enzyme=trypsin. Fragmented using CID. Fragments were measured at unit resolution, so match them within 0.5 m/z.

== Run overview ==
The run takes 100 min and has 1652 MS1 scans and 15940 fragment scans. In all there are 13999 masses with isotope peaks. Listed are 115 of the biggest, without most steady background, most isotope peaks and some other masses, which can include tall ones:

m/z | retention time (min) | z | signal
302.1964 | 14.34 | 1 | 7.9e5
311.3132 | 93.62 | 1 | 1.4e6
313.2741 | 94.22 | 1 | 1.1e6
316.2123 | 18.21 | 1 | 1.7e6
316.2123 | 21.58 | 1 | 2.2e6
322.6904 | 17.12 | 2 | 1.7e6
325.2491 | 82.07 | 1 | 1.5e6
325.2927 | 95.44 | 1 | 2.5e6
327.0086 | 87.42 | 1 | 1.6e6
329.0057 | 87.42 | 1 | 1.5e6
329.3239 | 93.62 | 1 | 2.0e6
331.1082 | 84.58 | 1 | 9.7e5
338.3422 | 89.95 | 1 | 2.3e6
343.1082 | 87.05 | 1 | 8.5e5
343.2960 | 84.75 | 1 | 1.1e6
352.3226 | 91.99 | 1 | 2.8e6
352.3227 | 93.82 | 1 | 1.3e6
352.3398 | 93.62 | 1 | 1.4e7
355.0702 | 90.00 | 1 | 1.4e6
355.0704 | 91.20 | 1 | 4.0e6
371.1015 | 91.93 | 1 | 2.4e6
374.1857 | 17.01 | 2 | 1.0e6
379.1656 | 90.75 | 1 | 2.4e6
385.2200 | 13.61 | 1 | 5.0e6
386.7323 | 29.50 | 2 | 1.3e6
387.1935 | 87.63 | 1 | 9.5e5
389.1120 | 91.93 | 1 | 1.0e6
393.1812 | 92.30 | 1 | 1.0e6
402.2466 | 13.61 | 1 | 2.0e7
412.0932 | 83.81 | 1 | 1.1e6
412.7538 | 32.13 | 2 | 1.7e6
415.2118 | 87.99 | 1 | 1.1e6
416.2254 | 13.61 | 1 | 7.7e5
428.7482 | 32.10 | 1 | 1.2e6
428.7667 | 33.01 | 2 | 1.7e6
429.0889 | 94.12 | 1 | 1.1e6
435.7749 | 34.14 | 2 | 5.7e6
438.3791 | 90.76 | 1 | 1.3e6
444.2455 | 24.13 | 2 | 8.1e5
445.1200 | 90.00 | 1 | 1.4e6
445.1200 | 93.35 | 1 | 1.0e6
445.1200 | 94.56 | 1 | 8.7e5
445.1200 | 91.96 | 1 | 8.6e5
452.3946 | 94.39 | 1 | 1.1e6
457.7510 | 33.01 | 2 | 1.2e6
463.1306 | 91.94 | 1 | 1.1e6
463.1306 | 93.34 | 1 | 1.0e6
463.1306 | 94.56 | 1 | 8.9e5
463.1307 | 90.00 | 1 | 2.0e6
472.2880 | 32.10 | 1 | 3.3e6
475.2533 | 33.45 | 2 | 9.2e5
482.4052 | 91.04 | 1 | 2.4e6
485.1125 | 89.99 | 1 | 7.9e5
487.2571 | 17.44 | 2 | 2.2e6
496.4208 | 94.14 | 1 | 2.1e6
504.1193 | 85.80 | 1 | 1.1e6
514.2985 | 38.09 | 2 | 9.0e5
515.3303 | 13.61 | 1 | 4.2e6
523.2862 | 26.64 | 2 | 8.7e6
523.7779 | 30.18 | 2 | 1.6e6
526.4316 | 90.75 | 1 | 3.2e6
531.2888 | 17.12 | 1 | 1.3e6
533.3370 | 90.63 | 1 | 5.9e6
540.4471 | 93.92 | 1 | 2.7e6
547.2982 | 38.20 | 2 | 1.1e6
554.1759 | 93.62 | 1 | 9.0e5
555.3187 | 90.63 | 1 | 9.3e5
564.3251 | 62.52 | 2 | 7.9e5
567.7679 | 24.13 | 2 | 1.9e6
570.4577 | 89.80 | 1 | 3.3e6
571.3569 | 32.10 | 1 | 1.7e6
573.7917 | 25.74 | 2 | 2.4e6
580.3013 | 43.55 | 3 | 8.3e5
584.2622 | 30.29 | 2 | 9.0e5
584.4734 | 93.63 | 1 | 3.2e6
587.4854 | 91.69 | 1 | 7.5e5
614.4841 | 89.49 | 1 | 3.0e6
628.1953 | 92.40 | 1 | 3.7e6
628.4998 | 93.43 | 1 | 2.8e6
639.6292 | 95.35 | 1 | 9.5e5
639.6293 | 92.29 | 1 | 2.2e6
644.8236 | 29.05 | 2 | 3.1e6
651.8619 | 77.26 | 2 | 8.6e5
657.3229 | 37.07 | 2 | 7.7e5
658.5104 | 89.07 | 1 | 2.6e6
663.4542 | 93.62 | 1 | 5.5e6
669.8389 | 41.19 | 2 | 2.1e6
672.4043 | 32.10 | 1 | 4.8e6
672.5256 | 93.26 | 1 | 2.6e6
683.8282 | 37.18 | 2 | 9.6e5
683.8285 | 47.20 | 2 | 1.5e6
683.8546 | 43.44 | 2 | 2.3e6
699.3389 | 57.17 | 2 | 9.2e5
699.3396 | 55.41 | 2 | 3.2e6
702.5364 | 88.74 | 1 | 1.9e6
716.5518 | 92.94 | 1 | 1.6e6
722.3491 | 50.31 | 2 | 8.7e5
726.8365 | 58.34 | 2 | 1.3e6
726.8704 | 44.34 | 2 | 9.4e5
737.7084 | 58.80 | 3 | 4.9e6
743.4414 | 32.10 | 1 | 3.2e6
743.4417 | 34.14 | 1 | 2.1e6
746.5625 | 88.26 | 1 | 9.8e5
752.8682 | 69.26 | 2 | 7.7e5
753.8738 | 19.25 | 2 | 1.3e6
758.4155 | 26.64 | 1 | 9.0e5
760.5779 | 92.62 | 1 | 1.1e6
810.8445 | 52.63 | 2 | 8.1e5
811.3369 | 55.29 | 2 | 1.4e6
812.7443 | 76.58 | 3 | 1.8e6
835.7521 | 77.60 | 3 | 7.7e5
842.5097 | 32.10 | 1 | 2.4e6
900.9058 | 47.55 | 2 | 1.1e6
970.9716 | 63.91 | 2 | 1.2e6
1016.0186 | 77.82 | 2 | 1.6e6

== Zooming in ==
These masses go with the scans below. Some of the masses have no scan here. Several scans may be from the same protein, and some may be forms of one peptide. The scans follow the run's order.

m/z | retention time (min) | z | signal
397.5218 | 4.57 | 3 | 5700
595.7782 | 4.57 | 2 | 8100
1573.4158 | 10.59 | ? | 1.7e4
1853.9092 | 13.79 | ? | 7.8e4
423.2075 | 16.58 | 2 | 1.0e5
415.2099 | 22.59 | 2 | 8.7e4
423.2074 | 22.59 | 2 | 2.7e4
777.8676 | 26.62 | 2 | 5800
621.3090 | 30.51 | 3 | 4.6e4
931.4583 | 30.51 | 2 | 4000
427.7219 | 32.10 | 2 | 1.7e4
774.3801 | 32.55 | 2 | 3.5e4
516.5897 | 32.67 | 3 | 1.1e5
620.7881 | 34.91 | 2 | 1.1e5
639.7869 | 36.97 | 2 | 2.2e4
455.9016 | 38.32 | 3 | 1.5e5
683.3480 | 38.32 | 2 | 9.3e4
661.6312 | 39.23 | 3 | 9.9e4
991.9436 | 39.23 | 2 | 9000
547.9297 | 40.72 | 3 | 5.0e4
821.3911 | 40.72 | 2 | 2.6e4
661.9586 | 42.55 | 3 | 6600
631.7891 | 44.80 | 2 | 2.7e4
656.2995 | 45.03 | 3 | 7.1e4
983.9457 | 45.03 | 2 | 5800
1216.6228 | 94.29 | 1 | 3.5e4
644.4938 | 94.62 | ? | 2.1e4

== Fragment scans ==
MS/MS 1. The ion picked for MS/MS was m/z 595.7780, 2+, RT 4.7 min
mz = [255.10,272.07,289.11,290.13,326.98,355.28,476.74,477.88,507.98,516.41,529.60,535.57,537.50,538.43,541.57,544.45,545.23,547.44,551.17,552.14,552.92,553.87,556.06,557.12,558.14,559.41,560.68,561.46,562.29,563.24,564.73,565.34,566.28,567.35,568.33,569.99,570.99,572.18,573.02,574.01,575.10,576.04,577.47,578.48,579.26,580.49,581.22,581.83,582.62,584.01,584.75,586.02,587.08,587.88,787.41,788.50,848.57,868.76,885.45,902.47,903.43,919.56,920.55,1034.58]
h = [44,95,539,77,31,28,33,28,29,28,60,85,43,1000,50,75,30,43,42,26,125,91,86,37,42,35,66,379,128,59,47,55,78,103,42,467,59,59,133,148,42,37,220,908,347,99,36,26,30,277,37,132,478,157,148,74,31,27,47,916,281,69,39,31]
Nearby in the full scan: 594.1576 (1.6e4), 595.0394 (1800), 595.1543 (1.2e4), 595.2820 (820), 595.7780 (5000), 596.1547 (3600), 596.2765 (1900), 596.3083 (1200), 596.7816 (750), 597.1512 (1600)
Plausible peptides: {"DRATNTQDNR": "99%"}
Identified fragments: 255.10 [b2-NH3] | 272.07 [b2] | 289.11 [y2] | 538.43 [y9^2] | 558.14 [b5] | 587.08 [precursor-H2O^2] | 787.41 [b7] | 788.50 [b7+i] | 885.45 [b8-NH3] | 902.47 [b8] | 903.43 [b8+i] | 919.56 [y8] | 920.55 [y8+i]

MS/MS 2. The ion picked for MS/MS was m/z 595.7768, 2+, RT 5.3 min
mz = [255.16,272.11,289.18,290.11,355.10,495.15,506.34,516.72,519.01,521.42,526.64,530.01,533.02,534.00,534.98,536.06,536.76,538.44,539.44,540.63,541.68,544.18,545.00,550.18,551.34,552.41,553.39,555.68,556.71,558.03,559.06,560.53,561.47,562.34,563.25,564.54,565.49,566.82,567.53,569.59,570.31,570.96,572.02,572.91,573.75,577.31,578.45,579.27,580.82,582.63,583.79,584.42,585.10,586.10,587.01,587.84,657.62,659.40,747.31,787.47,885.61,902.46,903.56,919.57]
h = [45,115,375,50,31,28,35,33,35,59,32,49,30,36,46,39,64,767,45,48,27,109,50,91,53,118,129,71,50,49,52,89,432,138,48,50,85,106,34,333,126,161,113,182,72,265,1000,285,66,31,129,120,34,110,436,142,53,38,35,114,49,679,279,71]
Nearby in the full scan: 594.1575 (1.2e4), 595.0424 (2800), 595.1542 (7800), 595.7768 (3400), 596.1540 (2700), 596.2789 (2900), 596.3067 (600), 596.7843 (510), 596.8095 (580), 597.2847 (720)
The same precursor as scan 1. Shared peaks include scan 1's b2, b7, b8, y2, y8 and y9^2.
Plausible peptides: {"DRATNTQDNR": "99%"}
Identified fragments: 255.16 [b2-NH3] | 272.11 [b2] | 289.18 [y2] | 538.44 [y9^2] | 587.01 [precursor-H2O^2] | 659.40 [b6] | 747.31 [y6] | 787.47 [b7] | 902.46 [b8] | 903.56 [b8+i] | 919.57 [y8]

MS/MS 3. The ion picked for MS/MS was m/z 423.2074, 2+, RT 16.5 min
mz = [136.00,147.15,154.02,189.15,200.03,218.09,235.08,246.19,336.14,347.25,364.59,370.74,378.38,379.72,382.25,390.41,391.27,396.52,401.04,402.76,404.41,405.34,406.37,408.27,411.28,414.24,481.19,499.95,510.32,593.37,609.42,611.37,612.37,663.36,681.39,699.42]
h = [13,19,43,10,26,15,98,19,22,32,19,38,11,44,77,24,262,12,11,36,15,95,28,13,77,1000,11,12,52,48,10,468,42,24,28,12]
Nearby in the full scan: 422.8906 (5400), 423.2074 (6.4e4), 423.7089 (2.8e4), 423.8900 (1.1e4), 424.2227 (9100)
Plausible peptides: {"SM[+15.9949]TYTVK": "99%"}
Identified fragments: 147.15 [y1] | 235.08 [b2] | 246.19 [y2] | 336.14 [b3] | 347.25 [y3] | 370.74 [y6-H2O^2] | 379.72 [y6^2] | 414.24 [precursor-H2O^2] | 510.32 [y4] | 593.37 [y5-H2O] | 611.37 [y5] | 612.37 [y5+i] | 681.39 [b6-H2O]

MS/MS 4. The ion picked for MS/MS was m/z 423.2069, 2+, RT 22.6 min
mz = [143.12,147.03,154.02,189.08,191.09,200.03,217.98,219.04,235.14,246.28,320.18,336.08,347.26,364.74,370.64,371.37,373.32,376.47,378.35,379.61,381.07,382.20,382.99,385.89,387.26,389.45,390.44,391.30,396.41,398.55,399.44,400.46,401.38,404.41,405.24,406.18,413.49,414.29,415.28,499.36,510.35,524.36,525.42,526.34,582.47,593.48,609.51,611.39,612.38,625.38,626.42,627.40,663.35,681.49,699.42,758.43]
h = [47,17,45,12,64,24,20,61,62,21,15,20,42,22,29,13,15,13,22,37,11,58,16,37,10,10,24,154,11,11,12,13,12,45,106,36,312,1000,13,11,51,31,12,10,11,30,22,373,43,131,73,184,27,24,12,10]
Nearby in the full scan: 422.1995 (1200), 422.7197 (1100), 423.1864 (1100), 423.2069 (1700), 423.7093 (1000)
The same precursor as scan 3, but 6 min later. Shared peaks include scan 3's b2, b3, y2, y3, y4 and y5.
Plausible peptides: {"SM[+15.9949]TYTVK": "99%"}
Identified fragments: 235.14 [b2] | 246.28 [y2] | 336.08 [b3] | 347.26 [y3] | 414.29 [precursor-H2O^2] | 510.35 [y4] | 593.48 [y5-H2O] | 611.39 [y5] | 612.38 [y5+i]

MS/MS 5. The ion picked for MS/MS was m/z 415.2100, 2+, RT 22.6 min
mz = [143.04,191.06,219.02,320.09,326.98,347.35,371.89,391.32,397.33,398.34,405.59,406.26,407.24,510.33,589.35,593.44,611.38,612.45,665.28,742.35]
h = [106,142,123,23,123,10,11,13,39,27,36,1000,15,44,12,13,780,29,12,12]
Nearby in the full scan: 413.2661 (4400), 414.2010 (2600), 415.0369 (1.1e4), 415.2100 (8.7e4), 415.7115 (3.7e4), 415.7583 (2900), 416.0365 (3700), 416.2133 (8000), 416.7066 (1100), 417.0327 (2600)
Relative to scan 4, the neutral mass is about 15.99 Da lighter. The peaks in common include scan 4's y4 and y5. Shifted by that mass: scan 4's b2 to 219.02, b3 to 320.09.
Plausible peptides: {"SMTYTVK": "95%"}
Identified fragments: 191.06 [a2] | 219.02 [b2] | 320.09 [b3] | 406.26 [precursor-H2O^2] | 510.33 [y4] | 611.38 [y5] | 612.45 [y5+i] | 665.28 [b6-H2O]

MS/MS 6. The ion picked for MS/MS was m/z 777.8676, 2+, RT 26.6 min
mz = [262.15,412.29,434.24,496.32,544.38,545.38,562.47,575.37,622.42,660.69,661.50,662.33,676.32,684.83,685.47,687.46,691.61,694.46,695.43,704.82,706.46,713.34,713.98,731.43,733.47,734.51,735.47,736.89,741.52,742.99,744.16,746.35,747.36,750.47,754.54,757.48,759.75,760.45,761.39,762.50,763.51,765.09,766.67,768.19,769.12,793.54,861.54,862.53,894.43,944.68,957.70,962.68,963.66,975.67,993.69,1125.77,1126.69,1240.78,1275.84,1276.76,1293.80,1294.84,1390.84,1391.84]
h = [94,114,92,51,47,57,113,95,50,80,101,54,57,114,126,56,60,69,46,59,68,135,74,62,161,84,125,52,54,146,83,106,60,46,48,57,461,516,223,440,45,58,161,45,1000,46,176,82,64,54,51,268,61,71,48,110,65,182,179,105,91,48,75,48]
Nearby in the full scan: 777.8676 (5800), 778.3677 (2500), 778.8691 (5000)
Plausible peptides: {"EGKDYTVTVQGDDK": "99%"}
Identified fragments: 262.15 [y2] | 412.29 [b4-H2O] | 434.24 [y4] | 544.38 [y5-H2O] | 545.38 [y5-NH3] | 562.47 [y5] | 575.37 [b5-H2O] | 661.50 [y6] | 662.33 [y6+i] | 694.46 [b6] | 762.50 [y7] | 763.51 [y7+i] | 769.12 [precursor-H2O^2] | 793.54 [b7] | 861.54 [y8] | 862.53 [y8+i] | 894.43 [b8] | 944.68 [y9-H2O] | 962.68 [y9] | 963.66 [y9+i] | 975.67 [b9-H2O] | 993.69 [b9] | 1125.77 [y10] | 1126.69 [y10+i] | 1240.78 [y11] | 1275.84 [b12-H2O] | 1293.80 [b12] | 1294.84 [b12+i] | 1390.84 [b13-H2O]

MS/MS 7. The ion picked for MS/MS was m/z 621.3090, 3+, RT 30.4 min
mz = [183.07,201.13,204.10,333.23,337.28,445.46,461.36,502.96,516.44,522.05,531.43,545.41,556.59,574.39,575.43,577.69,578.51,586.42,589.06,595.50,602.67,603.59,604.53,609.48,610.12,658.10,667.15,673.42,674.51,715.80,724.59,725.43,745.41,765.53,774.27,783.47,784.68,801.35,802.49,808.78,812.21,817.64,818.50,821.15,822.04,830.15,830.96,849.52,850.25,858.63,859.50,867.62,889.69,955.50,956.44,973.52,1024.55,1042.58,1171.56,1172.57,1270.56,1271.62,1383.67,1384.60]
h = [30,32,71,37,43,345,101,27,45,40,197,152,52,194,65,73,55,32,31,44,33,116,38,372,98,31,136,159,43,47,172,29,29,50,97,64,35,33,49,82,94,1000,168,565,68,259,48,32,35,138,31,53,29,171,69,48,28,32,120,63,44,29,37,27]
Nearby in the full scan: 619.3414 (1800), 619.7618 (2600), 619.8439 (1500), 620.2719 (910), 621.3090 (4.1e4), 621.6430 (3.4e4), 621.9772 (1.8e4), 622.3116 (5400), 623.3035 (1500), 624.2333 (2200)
Plausible peptides: {"EVSVDRDGDSEVLKEGK": "99%"}
Identified fragments: 201.13 [a2] | 204.10 [y2] | 333.23 [y3] | 337.28 [y6^2] | 445.46 [y8^2] | 461.36 [y4] | 502.96 [y9^2] | 531.43 [y10^2] | 545.41 [y15^3] | 574.39 [y5] | 575.43 [y5+i] | 589.06 [y11^2] | 595.50 [b11^2] | 667.15 [y12^2] | 673.42 [y6] | 674.51 [y6+i] | 724.59 [y13^2] | 774.27 [y14^2] | 783.47 [b7-H2O] | 801.35 [b7] | 802.49 [y7] | 808.78 [y15-H2O^2 or y15-NH3^2] | 817.64 [y15^2] | 821.15 [b15-H2O^2] | 830.15 [b15^2] | 889.69 [y8] | 955.50 [b9-H2O] | 973.52 [b9] | 1171.56 [b11-H2O] | 1172.57 [b11-H2O+i] | 1270.56 [b12-H2O] | 1271.62 [b12-H2O+i] | 1383.67 [b13-H2O] | 1384.60 [b13-H2O+i]

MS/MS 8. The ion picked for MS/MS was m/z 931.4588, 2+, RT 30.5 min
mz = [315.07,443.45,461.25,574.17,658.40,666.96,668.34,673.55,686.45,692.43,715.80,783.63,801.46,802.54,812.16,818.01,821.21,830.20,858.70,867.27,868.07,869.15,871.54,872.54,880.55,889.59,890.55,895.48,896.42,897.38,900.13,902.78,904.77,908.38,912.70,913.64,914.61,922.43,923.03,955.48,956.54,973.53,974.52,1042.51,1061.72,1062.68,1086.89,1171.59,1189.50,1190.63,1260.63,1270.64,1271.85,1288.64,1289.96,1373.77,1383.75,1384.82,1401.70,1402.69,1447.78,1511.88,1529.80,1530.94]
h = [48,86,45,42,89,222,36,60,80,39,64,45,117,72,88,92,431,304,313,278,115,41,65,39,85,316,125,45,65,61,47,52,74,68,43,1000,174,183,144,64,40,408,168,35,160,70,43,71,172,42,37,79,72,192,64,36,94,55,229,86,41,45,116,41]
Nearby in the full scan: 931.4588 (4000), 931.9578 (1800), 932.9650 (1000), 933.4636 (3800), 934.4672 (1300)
Same neutral mass as scan 7, at another charge and at about the same time. Shared peaks include that scan's b7, b9, b15^2, y4, y6, y7, y8 and y12^2.
Plausible peptides: {"EVSVDRDGDSEVLKEGK": "99%"}
Identified fragments: 461.25 [y4] | 658.40 [a6] | 666.96 [y12^2] | 668.34 [b6-H2O] | 673.55 [y6] | 686.45 [b6] | 801.46 [b7] | 802.54 [y7] | 821.21 [b15-H2O^2] | 830.20 [b15^2] | 858.70 [b16^2] | 867.27 [y16^2] | 871.54 [y8-H2O] | 889.59 [y8] | 890.55 [y8+i] | 922.43 [precursor-H2O^2] | 955.48 [b9-H2O] | 973.53 [b9] | 974.52 [b9+i] | 1042.51 [b10-H2O] | 1061.72 [y10] | 1062.68 [y10+i] | 1171.59 [b11-H2O] | 1189.50 [b11] | 1190.63 [b11+i] | 1260.63 [a12] | 1270.64 [b12-H2O] | 1288.64 [b12] | 1373.77 [a13] | 1383.75 [b13-H2O] | 1401.70 [b13] | 1402.69 [b13+i] | 1447.78 [y13] | 1511.88 [b14-H2O] | 1529.80 [b14] | 1530.94 [b14+i]

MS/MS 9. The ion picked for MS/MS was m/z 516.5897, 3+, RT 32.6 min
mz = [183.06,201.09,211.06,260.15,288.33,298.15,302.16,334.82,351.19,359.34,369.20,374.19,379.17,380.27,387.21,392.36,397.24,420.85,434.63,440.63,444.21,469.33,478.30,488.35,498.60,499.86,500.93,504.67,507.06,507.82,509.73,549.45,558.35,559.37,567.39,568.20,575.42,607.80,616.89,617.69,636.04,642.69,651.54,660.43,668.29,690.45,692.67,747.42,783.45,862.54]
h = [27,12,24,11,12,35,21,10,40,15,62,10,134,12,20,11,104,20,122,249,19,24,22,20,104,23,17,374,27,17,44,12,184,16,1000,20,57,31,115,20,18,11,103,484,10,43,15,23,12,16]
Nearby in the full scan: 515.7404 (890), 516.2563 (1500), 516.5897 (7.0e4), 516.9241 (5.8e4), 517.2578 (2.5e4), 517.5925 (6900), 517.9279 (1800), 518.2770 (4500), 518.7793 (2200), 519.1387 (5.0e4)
Compared with scan 8, this peptide measures about 314.16 Da lighter. Shifted by that mass, divided by the ion's charge: that scan's y7 to 488.35 (y4 here), y8 to 575.42 (y5 here), y10 to 747.42 (y7 here), y12^2 to 509.73 (y9^2 here).
Plausible peptides: {"EVSVDRDGDSEVLK": "99%"}
Identified fragments: 298.15 [b3-H2O] | 397.24 [b4-H2O] | 420.85 [b8-H2O^2] | 434.63 [y12-H2O^3] | 440.63 [y12^3] | 478.30 [b9-H2O^2] | 488.35 [y4] | 509.73 [y9^2] | 558.35 [y5-NH3 or y10-H2O^2] | 567.39 [y10^2] | 575.42 [y5] | 616.89 [y11^2] | 651.54 [y12-H2O^2] | 660.43 [y12^2] | 690.45 [y6] | 747.42 [y7]

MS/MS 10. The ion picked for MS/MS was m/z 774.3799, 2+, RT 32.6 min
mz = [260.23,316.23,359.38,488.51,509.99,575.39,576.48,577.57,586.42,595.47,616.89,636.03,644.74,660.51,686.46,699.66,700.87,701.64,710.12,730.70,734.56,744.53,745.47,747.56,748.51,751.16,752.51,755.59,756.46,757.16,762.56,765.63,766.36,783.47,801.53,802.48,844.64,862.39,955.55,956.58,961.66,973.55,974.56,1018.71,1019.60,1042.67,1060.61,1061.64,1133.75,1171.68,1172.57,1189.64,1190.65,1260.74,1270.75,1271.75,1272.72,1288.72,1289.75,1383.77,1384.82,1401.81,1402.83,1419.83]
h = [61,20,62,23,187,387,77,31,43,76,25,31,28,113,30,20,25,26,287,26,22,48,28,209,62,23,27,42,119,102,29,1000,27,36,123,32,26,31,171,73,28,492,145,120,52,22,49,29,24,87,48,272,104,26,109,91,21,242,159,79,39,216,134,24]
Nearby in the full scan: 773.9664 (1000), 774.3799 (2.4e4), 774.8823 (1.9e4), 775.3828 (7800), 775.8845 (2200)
Same neutral mass as scan 9, in a different charge state and at about the same time. The peaks in common include scan 9's y4, y5, y7, y9^2 and y12^2.
Plausible peptides: {"EVSVDRDGDSEVLK": "99%"}
Identified fragments: 260.23 [y2] | 316.23 [b3] | 359.38 [y3] | 488.51 [y4] | 509.99 [y9^2] | 575.39 [y5] | 576.48 [y5+i] | 660.51 [y12^2] | 686.46 [b6] | 710.12 [y13^2] | 747.56 [y7] | 748.51 [y7+i] | 765.63 [precursor-H2O^2] | 783.47 [b7-H2O] | 801.53 [b7] | 802.48 [b7+i] | 844.64 [y8-H2O] | 955.55 [b9-H2O] | 973.55 [b9] | 974.56 [b9+i] | 1018.71 [y9] | 1019.60 [y9+i] | 1042.67 [b10-H2O] | 1060.61 [b10] | 1061.64 [b10+i] | 1133.75 [y10] | 1171.68 [b11-H2O] | 1189.64 [b11] | 1190.65 [b11+i] | 1260.74 [a12] | 1270.75 [b12-H2O] | 1271.75 [b12-H2O+i] | 1288.72 [b12] | 1289.75 [b12+i] | 1383.77 [b13-H2O] | 1401.81 [b13] | 1402.83 [b13+i]

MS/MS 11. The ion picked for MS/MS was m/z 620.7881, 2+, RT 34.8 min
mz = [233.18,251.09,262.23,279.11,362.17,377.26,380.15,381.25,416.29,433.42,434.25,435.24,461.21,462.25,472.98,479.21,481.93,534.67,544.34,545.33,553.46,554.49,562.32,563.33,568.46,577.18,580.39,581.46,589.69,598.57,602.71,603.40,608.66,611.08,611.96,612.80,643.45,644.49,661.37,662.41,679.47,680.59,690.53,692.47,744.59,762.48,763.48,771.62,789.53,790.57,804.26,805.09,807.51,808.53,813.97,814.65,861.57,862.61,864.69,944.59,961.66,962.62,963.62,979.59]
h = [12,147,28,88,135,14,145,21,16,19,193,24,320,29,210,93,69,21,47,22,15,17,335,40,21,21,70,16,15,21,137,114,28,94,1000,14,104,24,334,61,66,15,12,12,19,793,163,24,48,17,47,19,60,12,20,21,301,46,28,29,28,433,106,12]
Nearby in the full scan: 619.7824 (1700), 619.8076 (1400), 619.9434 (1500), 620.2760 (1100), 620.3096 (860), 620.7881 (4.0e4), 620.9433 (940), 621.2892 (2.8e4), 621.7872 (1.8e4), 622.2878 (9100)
Compared with scan 6, this peptide measures about 314.16 Da lighter. Recurring here: that scan's y2, y4, y5, y6, y7, y8 and y9. Moved by the same mass: scan 6's b6 to 380.15 (b3 here), b7 to 479.21 (b4 here), b8 to 580.39 (b5 here), b9 to 679.47 (b6 here).
Plausible peptides: {"DYTVTVQGDDK": "99%"}
Identified fragments: 251.09 [a2] | 262.23 [y2] | 279.11 [b2] | 362.17 [b3-H2O] | 377.26 [y3] | 380.15 [b3] | 381.25 [b3+i] | 434.25 [y4] | 435.24 [y4+i] | 461.21 [b4-H2O] | 472.98 [y9-H2O^2] | 479.21 [b4] | 481.93 [y9^2] | 544.34 [y5-H2O] | 562.32 [y5] | 580.39 [b5] | 581.46 [b5+i] | 611.96 [precursor-H2O^2] | 643.45 [y6-H2O] | 644.49 [y6-H2O+i] | 661.37 [y6] | 679.47 [b6] | 680.59 [b6+i] | 762.48 [y7] | 763.48 [y7+i] | 789.53 [b7-H2O] | 790.57 [b7-H2O+i] | 807.51 [b7] | 808.53 [b7+i] | 861.57 [y8] | 862.61 [y8+i] | 944.59 [y9-H2O] | 962.62 [y9] | 963.62 [y9+i]

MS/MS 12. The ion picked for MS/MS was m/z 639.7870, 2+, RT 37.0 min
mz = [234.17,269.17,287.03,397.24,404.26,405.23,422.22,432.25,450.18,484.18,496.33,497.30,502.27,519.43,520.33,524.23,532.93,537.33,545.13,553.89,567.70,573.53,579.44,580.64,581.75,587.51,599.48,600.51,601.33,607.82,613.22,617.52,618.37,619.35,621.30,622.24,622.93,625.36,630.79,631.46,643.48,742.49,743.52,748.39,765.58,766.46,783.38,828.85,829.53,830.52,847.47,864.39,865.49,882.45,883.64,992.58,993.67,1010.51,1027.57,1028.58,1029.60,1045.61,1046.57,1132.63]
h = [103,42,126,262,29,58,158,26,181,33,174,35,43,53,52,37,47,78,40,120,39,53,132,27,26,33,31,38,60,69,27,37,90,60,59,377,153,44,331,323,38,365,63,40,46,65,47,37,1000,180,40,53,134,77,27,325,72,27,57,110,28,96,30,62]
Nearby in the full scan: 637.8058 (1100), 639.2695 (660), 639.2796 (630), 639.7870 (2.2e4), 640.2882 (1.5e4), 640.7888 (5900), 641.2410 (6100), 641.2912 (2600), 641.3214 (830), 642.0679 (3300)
Plausible peptides: {"DGNYSVM[+15.9949]VYSK": "99%"}
Identified fragments: 234.17 [y2] | 269.17 [b3-H2O] | 287.03 [b3] | 397.24 [y3] | 422.22 [a4] | 432.25 [b4-H2O] | 450.18 [b4] | 496.33 [y4] | 497.30 [y4+i] | 537.33 [b5] | 553.89 [y9^2] | 618.37 [b6-H2O] | 625.36 [y5-H2O] | 630.79 [precursor-H2O^2] | 643.48 [y5] | 742.49 [y6] | 743.52 [y6+i] | 783.38 [b7] | 829.53 [y7] | 830.52 [y7+i] | 864.39 [b8-H2O] | 865.49 [b8-NH3] | 882.45 [b8] | 883.64 [b8+i] | 992.58 [y8] | 993.67 [y8+i] | 1027.57 [b9-H2O] | 1028.58 [b9-NH3] | 1029.60 [b9-NH3+i] | 1045.61 [b9] | 1046.57 [b9+i] | 1132.63 [b10]

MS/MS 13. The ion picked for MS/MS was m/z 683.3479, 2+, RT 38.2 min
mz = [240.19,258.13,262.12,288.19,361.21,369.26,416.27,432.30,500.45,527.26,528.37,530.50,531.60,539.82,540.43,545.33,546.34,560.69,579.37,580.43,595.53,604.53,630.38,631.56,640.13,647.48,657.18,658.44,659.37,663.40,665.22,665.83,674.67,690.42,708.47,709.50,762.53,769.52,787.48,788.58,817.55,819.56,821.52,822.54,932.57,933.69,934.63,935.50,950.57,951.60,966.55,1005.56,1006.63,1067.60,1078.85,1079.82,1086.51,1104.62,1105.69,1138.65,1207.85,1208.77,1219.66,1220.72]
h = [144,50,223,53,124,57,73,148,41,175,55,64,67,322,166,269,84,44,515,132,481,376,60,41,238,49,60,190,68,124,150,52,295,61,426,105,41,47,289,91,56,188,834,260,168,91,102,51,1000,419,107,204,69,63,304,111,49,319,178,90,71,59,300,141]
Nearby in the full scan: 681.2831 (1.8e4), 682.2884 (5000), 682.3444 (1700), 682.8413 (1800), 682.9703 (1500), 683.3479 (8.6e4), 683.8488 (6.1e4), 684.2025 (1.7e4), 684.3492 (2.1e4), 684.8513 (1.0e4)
Plausible peptides: {"SAEKEIEFAVDK": "99%"}
Identified fragments: 262.12 [y2] | 288.19 [b3] | 361.21 [y3] | 416.27 [b4] | 432.30 [y4] | 527.26 [b5-H2O] | 539.82 [y9^2] | 545.33 [b5] | 546.34 [b5+i] | 579.37 [y5] | 580.43 [y5+i] | 595.53 [y10-H2O^2] | 604.53 [y10^2] | 630.38 [a6] | 640.13 [y11^2] | 658.44 [b6] | 659.37 [b6+i] | 674.67 [precursor-H2O^2] | 690.42 [y6-H2O] | 708.47 [y6] | 709.50 [y6+i] | 769.52 [b7-H2O] | 787.48 [b7] | 788.58 [b7+i] | 821.52 [y7] | 822.54 [y7+i] | 932.57 [y8-H2O] | 933.69 [y8-H2O+i] | 934.63 [b8] | 935.50 [b8+i] | 950.57 [y8] | 951.60 [y8+i] | 1005.56 [b9] | 1006.63 [b9+i] | 1078.85 [y9] | 1079.82 [y9+i] | 1086.51 [b10-H2O] | 1104.62 [b10] | 1105.69 [b10+i] | 1219.66 [b11] | 1220.72 [b11+i]

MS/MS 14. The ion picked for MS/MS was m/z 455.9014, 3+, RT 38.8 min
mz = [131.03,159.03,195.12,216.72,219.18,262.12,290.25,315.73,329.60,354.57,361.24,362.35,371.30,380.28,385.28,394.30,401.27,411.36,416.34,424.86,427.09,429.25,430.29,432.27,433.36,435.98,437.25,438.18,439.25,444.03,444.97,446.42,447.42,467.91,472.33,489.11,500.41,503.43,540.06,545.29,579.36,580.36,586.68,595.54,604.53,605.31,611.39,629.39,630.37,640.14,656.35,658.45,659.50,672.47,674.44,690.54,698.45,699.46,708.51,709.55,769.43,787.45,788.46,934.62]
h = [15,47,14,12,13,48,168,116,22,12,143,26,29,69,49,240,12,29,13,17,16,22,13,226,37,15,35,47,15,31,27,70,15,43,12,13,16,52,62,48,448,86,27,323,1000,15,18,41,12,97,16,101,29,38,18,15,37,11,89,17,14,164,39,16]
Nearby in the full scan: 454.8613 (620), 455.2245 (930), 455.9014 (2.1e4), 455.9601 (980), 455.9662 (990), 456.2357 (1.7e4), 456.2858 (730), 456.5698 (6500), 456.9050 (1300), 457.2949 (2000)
The same neutral mass as scan 13, at another charge. The peaks in common include scan 13's y2, y3, y4, y5, y6, y9^2, y10^2 and y11^2.
Plausible peptides: {"SAEKEIEFAVDK": "99%"}
Identified fragments: 159.03 [b2] | 262.12 [y2] | 290.25 [y5^2] | 361.24 [y3] | 362.35 [y3+i] | 385.28 [b7-H2O^2] | 394.30 [b7^2] | 411.36 [y7^2] | 432.27 [y4] | 433.36 [y4+i] | 467.91 [b8^2] | 503.43 [b9^2] | 540.06 [y9^2] | 545.29 [b5] | 579.36 [y5] | 580.36 [y5+i] | 595.54 [y10-H2O^2] | 604.53 [y10^2] | 640.14 [y11^2] | 658.45 [b6] | 659.50 [b6+i] | 708.51 [y6] | 709.55 [y6+i] | 787.45 [b7] | 788.46 [b7+i]

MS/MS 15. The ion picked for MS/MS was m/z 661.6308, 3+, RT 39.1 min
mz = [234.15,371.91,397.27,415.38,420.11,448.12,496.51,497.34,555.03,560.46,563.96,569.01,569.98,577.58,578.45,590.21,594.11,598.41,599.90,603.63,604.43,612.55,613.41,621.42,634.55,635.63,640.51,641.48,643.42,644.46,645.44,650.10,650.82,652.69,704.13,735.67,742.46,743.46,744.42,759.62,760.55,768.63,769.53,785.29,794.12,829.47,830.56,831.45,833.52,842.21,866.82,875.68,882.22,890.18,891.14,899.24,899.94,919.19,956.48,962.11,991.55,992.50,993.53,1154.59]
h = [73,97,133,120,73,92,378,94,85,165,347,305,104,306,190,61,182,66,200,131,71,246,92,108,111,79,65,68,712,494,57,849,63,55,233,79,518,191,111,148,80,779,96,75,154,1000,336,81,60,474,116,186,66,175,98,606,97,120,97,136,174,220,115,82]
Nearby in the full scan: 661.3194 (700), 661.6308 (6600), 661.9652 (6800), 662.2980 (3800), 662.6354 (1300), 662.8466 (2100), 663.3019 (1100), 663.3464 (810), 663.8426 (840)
Relative to scan 12, this peptide measures about 704.31 Da heavier. Recurring here: that scan's y2, y3, y5, y6, y7 and y8. Moved by the same mass: scan 12's b3 to 991.55 (b9 here), b4 to 1154.59 (b10 here).
Plausible peptides: {"ADNFEKDGNYSVM[+15.9949]VYSK": "99%"}
Identified fragments: 234.15 [y2] | 371.91 [y6^2] | 397.27 [y3] | 415.38 [y7^2] | 448.12 [b4] | 496.51 [y4 or b9^2] | 569.01 [b10-H2O^2] | 577.58 [b10^2 or b5] | 599.90 [y15^3] | 612.55 [b11-H2O^2] | 621.42 [b11^2] | 643.42 [y5] | 704.13 [y12^2] | 742.46 [y6] | 743.46 [y6+i] | 759.62 [y13-H2O^2] | 768.63 [y13^2] | 794.12 [b14^2] | 829.47 [y7] | 830.56 [y7+i] | 842.21 [y14^2] | 875.68 [b15^2] | 890.18 [y15-H2O^2] | 899.24 [y15^2] | 919.19 [b16^2] | 956.48 [y16^2] | 991.55 [b9] | 992.50 [y8] | 993.53 [y8+i] | 1154.59 [b10]

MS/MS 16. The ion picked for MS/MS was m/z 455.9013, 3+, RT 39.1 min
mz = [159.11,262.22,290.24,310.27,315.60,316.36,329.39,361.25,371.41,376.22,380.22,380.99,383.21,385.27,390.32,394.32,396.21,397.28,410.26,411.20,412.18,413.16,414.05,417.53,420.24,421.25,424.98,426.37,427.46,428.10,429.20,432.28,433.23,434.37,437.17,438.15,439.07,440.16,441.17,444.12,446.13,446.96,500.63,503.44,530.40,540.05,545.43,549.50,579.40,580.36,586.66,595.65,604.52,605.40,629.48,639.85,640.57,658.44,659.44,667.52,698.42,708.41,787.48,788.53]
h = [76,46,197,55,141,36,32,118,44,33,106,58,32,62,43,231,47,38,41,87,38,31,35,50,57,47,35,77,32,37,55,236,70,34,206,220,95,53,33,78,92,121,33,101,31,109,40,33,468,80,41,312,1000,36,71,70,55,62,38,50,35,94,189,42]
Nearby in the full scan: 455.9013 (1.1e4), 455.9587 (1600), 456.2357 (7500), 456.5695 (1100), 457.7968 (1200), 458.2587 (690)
Same precursor as scan 14 and at about the same time. Shared peaks include scan 14's y4, y5, y5^2, y6, y7^2, y9^2, y10^2 and y11^2.
Plausible peptides: {"SAEKEIEFAVDK": "99%"}
Identified fragments: 159.11 [b2] | 262.22 [y2] | 290.24 [y5^2] | 361.25 [y3] | 394.32 [b7^2] | 411.20 [y7^2] | 432.28 [y4] | 433.23 [y4+i] | 503.44 [b9^2] | 540.05 [y9^2] | 545.43 [b5] | 579.40 [y5] | 580.36 [y5+i] | 604.52 [y10^2] | 639.85 [y11^2] | 658.44 [b6] | 708.41 [y6] | 787.48 [b7] | 788.53 [b7+i]

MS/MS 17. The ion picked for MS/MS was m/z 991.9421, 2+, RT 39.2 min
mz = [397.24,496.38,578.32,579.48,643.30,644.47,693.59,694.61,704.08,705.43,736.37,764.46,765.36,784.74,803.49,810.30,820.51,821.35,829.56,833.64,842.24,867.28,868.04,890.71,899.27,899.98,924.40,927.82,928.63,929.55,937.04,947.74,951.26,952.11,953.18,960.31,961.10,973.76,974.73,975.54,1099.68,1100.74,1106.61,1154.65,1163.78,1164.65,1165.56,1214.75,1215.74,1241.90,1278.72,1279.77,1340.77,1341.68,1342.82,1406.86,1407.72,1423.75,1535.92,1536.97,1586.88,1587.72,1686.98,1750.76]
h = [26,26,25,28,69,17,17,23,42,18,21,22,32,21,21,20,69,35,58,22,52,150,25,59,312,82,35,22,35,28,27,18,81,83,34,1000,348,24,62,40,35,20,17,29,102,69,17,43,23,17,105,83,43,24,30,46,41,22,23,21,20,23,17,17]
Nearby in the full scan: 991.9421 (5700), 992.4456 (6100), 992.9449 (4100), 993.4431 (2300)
Same neutral mass as scan 15, in a different charge state and at about the same time. The peaks in common include scan 15's b10, y3, y7, y12^2, y14^2 and y15^2.
Plausible peptides: {"ADNFEKDGNYSVM[+15.9949]VYSK": "99%"}
Identified fragments: 397.24 [y3] | 496.38 [y4] | 704.08 [y12^2] | 705.43 [b6] | 803.49 [b7-NH3] | 820.51 [b7] | 821.35 [b7+i] | 829.56 [y7] | 842.24 [y14^2] | 899.27 [y15^2] | 1106.61 [y9] | 1154.65 [b10] | 1163.78 [y10] | 1164.65 [y10+i] | 1278.72 [y11] | 1279.77 [y11+i] | 1340.77 [b12] | 1341.68 [b12+i] | 1406.86 [y12] | 1407.72 [y12+i] | 1535.92 [y13] | 1536.97 [y13+i] | 1586.88 [b14] | 1587.72 [b14+i]

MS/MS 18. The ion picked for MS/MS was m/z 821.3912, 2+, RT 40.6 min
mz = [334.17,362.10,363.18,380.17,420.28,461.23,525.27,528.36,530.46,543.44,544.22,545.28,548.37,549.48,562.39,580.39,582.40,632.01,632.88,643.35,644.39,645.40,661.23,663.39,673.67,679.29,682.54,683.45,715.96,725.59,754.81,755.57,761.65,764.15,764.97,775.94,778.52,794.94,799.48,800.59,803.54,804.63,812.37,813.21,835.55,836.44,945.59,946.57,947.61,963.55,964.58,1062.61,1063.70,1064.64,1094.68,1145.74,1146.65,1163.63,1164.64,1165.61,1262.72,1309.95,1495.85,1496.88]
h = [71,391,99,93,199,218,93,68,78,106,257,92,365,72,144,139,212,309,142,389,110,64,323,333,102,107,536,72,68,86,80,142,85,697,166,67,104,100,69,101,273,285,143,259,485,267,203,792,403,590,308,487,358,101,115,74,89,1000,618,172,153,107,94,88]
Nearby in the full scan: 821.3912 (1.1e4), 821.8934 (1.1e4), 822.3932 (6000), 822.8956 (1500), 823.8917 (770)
Against scan 11, this peptide measures about 401.21 Da heavier. The peaks in common include that scan's b3, b5 and b6. Shifted by that mass: scan 11's y2 to 663.39 (y5 here), y3 to 778.52 (y6 here), y4 to 835.55 (y7 here), y5 to 963.55 (y8 here), y6 to 1062.61 (y9 here).
Plausible peptides: {"DYTVTVQGDDKSWK": "99%"}
Identified fragments: 362.10 [b3-H2O] | 363.18 [b3-H2O+i] | 380.17 [b3] | 420.28 [y3] | 461.23 [b4-H2O] | 530.46 [y4-H2O] | 548.37 [y4] | 549.48 [y4+i] | 562.39 [b5-H2O] | 580.39 [b5] | 582.40 [y10^2] | 632.01 [y11^2] | 663.39 [y5] | 679.29 [b6] | 682.54 [y12^2] | 754.81 [y13-H2O^2] | 764.15 [y13^2] | 778.52 [y6] | 812.37 [precursor-H2O^2] | 835.55 [y7] | 836.44 [y7+i] | 945.59 [y8-H2O] | 963.55 [y8] | 964.58 [y8+i] | 1062.61 [y9] | 1063.70 [y9+i] | 1145.74 [y10-H2O] | 1146.65 [y10-NH3] | 1163.63 [y10] | 1164.64 [y10+i] | 1262.72 [y11] | 1495.85 [b13] | 1496.88 [b13+i]

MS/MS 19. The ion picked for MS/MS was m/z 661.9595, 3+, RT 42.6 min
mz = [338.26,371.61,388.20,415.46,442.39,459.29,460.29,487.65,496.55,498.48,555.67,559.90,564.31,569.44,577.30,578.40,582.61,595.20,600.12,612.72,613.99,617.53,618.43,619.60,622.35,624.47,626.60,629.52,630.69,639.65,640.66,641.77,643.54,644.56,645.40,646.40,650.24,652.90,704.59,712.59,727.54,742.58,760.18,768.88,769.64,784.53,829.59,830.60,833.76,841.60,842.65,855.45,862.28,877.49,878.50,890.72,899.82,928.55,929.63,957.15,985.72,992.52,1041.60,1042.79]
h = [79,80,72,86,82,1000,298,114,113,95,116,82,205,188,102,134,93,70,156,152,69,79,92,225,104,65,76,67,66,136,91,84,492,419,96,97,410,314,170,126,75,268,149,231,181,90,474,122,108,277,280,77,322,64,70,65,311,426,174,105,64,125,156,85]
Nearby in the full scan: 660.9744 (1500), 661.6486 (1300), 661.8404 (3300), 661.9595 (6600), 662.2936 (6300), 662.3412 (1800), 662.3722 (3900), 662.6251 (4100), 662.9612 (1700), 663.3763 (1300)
Relative to scan 15, this peptide measures about 0.99 Da heavier. Shared peaks include scan 15's y5, y6, y7, y7^2, y12^2, y13^2 and y14^2.
Plausible peptides: {"ADNFEKDGN[+0.9840]YSVM[+15.9949]VYSK": "95%"}
Identified fragments: 415.46 [y7^2] | 496.55 [y4] | 577.30 [b5] | 578.40 [b10^2] | 643.54 [y5] | 704.59 [y12^2] | 742.58 [y6] | 768.88 [y13^2] | 829.59 [y7] | 830.60 [y7+i] | 842.65 [y14^2] | 877.49 [b8] | 890.72 [y15-H2O^2] | 899.82 [y15^2] | 957.15 [y16^2] | 992.52 [b9 or y8]

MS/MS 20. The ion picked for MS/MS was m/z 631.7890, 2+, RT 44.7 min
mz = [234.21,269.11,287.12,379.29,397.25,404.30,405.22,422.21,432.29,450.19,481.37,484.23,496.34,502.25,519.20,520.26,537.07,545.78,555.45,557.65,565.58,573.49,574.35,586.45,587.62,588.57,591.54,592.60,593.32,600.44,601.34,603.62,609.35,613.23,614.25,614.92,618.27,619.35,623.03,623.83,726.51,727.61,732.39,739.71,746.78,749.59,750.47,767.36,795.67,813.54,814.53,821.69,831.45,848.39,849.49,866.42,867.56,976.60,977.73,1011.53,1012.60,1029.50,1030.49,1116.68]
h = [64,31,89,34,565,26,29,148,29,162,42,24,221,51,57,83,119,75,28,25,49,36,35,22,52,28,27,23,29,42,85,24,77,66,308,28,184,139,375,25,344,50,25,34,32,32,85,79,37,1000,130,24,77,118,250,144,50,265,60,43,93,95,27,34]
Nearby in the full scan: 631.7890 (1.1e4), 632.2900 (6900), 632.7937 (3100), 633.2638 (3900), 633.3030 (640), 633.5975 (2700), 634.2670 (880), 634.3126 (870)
Relative to scan 12, the neutral mass is about 16.00 Da lighter. Recurring here: that scan's b3, b4, y2, y3 and y4. Moved by the same mass: that scan's b7 to 767.36, b8 to 866.42, b9 to 1029.50, y6 to 726.51, y7 to 813.54.
Plausible peptides: {"DGNYSVMVYSK": "99%"}
Identified fragments: 234.21 [y2] | 269.11 [b3-H2O] | 287.12 [b3] | 379.29 [y3-H2O] | 397.25 [y3] | 422.21 [a4] | 432.29 [b4-H2O] | 450.19 [b4] | 496.34 [y4] | 519.20 [b5-H2O] | 520.26 [b5-NH3] | 537.07 [y9-H2O^2 or b5] | 545.78 [y9^2] | 609.35 [y5-H2O] | 618.27 [b6-H2O] | 623.03 [precursor-H2O^2] | 726.51 [y6] | 727.61 [y6+i] | 767.36 [b7] | 813.54 [y7] | 814.53 [y7+i] | 848.39 [b8-H2O] | 849.49 [b8-NH3] | 866.42 [b8] | 867.56 [b8+i] | 976.60 [y8] | 977.73 [y8+i] | 1011.53 [b9-H2O] | 1029.50 [b9] | 1030.49 [b9+i]

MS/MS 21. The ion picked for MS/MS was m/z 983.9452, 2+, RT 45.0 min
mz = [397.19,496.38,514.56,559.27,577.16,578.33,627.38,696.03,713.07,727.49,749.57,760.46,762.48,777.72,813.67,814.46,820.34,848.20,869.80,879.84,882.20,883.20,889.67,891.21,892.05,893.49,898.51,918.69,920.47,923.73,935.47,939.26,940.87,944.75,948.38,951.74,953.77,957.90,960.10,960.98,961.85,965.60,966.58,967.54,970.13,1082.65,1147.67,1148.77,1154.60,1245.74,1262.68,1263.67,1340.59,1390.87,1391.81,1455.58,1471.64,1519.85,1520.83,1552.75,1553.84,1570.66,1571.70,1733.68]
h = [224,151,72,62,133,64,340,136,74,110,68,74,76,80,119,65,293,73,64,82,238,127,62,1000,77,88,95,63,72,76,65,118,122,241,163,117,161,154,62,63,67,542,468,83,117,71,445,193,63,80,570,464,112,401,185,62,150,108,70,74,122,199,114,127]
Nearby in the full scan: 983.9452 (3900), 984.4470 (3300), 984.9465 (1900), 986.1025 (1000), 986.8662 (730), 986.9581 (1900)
Relative to scan 17, this peptide measures about 15.99 Da lighter. Recurring here: scan 17's b7, b10, b12, y3 and y4. Shifted by that mass: scan 17's b14 to 1570.66, y7 to 813.67, y10 to 1147.67, y11 to 1262.68, y12 to 1390.87.
Plausible peptides: {"ADNFEKDGNYSVMVYSK": "99%"}
Identified fragments: 397.19 [y3] | 496.38 [y4] | 559.27 [b5-H2O] | 577.16 [b5] | 578.33 [b5+i] | 627.38 [y5] | 696.03 [y12^2] | 760.46 [y13^2] | 813.67 [y7] | 820.34 [b7] | 891.21 [y15^2] | 948.38 [y16^2] | 1147.67 [y10] | 1148.77 [y10+i] | 1154.60 [b10] | 1262.68 [y11] | 1263.67 [y11+i] | 1340.59 [b12] | 1390.87 [y12] | 1391.81 [y12+i] | 1471.64 [b13] | 1519.85 [y13] | 1520.83 [y13+i] | 1552.75 [b14-H2O] | 1570.66 [b14] | 1571.70 [b14+i] | 1733.68 [b15]

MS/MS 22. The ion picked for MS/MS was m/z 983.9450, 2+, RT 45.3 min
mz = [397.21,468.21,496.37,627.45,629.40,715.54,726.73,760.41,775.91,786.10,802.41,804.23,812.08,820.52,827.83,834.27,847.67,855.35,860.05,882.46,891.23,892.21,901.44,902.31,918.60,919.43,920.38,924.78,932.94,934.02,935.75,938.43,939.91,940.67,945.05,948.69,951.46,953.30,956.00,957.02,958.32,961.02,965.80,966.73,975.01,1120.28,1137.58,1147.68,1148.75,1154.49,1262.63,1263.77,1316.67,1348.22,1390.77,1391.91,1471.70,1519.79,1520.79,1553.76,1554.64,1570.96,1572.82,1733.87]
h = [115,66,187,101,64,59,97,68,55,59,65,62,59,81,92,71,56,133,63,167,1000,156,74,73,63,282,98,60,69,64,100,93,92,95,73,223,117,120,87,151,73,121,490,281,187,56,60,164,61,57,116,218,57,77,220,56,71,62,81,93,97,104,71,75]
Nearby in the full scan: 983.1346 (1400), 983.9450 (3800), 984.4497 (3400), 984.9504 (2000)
The same precursor as scan 21 and at about the same time. Recurring here: scan 21's y5, y10, y11, y12, y13, y13^2, y15^2 and y16^2.
Plausible peptides: {"ADNFEKDGNYSVMVYSK": "99%"}
Identified fragments: 397.21 [y3] | 496.37 [y4] | 627.45 [y5] | 760.41 [y13^2] | 786.10 [b14^2] | 802.41 [b7-H2O] | 820.52 [b7] | 834.27 [y14^2] | 891.23 [y15^2] | 948.69 [y16^2] | 975.01 [precursor-H2O^2] | 1137.58 [b10-NH3] | 1147.68 [y10] | 1148.75 [y10+i] | 1154.49 [b10] | 1262.63 [y11] | 1390.77 [y12] | 1391.91 [y12+i] | 1471.70 [b13] | 1519.79 [y13] | 1553.76 [b14-NH3] | 1554.64 [b14-NH3+i] | 1733.87 [b15]

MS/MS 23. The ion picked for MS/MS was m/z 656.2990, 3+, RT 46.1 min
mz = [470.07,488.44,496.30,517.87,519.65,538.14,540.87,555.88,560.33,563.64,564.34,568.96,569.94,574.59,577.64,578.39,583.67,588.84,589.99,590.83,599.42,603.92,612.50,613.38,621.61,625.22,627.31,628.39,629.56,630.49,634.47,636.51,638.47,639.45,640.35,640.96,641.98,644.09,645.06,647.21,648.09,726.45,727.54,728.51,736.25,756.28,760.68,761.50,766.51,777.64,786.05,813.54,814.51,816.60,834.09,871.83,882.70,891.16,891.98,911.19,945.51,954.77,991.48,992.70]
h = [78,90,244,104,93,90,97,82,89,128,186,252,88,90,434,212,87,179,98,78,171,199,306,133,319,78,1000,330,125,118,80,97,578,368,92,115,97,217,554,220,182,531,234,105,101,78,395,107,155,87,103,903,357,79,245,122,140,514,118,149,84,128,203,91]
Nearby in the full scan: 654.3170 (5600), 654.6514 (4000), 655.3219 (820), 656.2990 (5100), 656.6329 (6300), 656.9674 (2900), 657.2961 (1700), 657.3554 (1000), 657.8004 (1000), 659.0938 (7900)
Same neutral mass as scan 22, in a different charge state. The peaks in common include that scan's b14^2, y4, y5, y13^2, y14^2 and y15^2.
Plausible peptides: {"ADNFEKDGNYSVMVYSK": "99%"}
Identified fragments: 496.30 [y4] | 574.59 [y10^2] | 577.64 [b10^2] | 612.50 [b11-H2O^2] | 621.61 [b11^2] | 627.31 [y5] | 628.39 [y5+i] | 726.45 [y6] | 727.54 [y6+i] | 760.68 [y13^2] | 786.05 [b14^2] | 813.54 [y7] | 814.51 [y7+i] | 834.09 [y14^2] | 891.16 [y15^2] | 911.19 [b16^2] | 991.48 [b9]

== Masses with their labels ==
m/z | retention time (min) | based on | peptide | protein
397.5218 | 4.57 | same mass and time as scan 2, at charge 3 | DRATNTQDNR | Ig-like domain (Group 3) (A0A1M6C3D4)
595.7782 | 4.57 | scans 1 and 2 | DRATNTQDNR | Ig-like domain (Group 3) (A0A1M6C3D4)
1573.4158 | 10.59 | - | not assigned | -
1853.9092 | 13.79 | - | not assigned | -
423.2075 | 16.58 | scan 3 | SM[+15.9949]TYTVK | Ig-like domain (Group 3) (A0A1M6C3D4)
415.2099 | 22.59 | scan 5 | SMTYTVK | Ig-like domain (Group 3) (A0A1M6C3D4)
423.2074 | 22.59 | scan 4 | SM[+15.9949]TYTVK | Ig-like domain (Group 3) (A0A1M6C3D4)
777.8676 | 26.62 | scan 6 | EGKDYTVTVQGDDK | Ig-like domain (Group 3) (A0A1M6C3D4)
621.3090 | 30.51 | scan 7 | EVSVDRDGDSEVLKEGK | Ig-like domain (Group 3) (A0A1M6C3D4)
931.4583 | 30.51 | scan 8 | EVSVDRDGDSEVLKEGK | Ig-like domain (Group 3) (A0A1M6C3D4)
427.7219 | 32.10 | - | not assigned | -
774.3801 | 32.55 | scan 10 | EVSVDRDGDSEVLK | Ig-like domain (Group 3) (A0A1M6C3D4)
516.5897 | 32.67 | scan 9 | EVSVDRDGDSEVLK | Ig-like domain (Group 3) (A0A1M6C3D4)
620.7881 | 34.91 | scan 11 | DYTVTVQGDDK | Ig-like domain (Group 3) (A0A1M6C3D4)
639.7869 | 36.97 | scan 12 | DGNYSVM[+15.9949]VYSK | Ig-like domain (Group 3) (A0A1M6C3D4)
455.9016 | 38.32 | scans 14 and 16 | SAEKEIEFAVDK | Ig-like domain (Group 3) (A0A1M6C3D4)
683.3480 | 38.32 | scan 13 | SAEKEIEFAVDK | Ig-like domain (Group 3) (A0A1M6C3D4)
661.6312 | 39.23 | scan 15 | ADNFEKDGNYSVM[+15.9949]VYSK | Ig-like domain (Group 3) (A0A1M6C3D4)
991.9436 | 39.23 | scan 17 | ADNFEKDGNYSVM[+15.9949]VYSK | Ig-like domain (Group 3) (A0A1M6C3D4)
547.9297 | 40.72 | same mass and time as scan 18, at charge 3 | DYTVTVQGDDKSWK | Ig-like domain (Group 3) (A0A1M6C3D4)
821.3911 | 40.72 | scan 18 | DYTVTVQGDDKSWK | Ig-like domain (Group 3) (A0A1M6C3D4)
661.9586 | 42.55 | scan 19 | ADNFEKDGN[+0.9840]YSVM[+15.9949]VYSK | Ig-like domain (Group 3) (A0A1M6C3D4)
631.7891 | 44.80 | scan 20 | DGNYSVMVYSK | Ig-like domain (Group 3) (A0A1M6C3D4)
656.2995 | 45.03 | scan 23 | ADNFEKDGNYSVMVYSK | Ig-like domain (Group 3) (A0A1M6C3D4)
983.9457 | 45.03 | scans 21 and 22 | ADNFEKDGNYSVMVYSK | Ig-like domain (Group 3) (A0A1M6C3D4)
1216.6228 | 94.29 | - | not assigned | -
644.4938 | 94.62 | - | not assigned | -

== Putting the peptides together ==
- Scans 1, 2, 3, 4, 5, 6, 7, 8, 9, 10, 11, 12, 13, 14, 15, 16, 17, 18, 19, 20, 21, 22 and 23: 10 peptides of Ig-like domain (Group 3) (SAMN02745229_03264, A0A1M6C3D4, Butyrivibrio fibrisolvens). These scans cover residues 1178-1254 of its 1418 residues.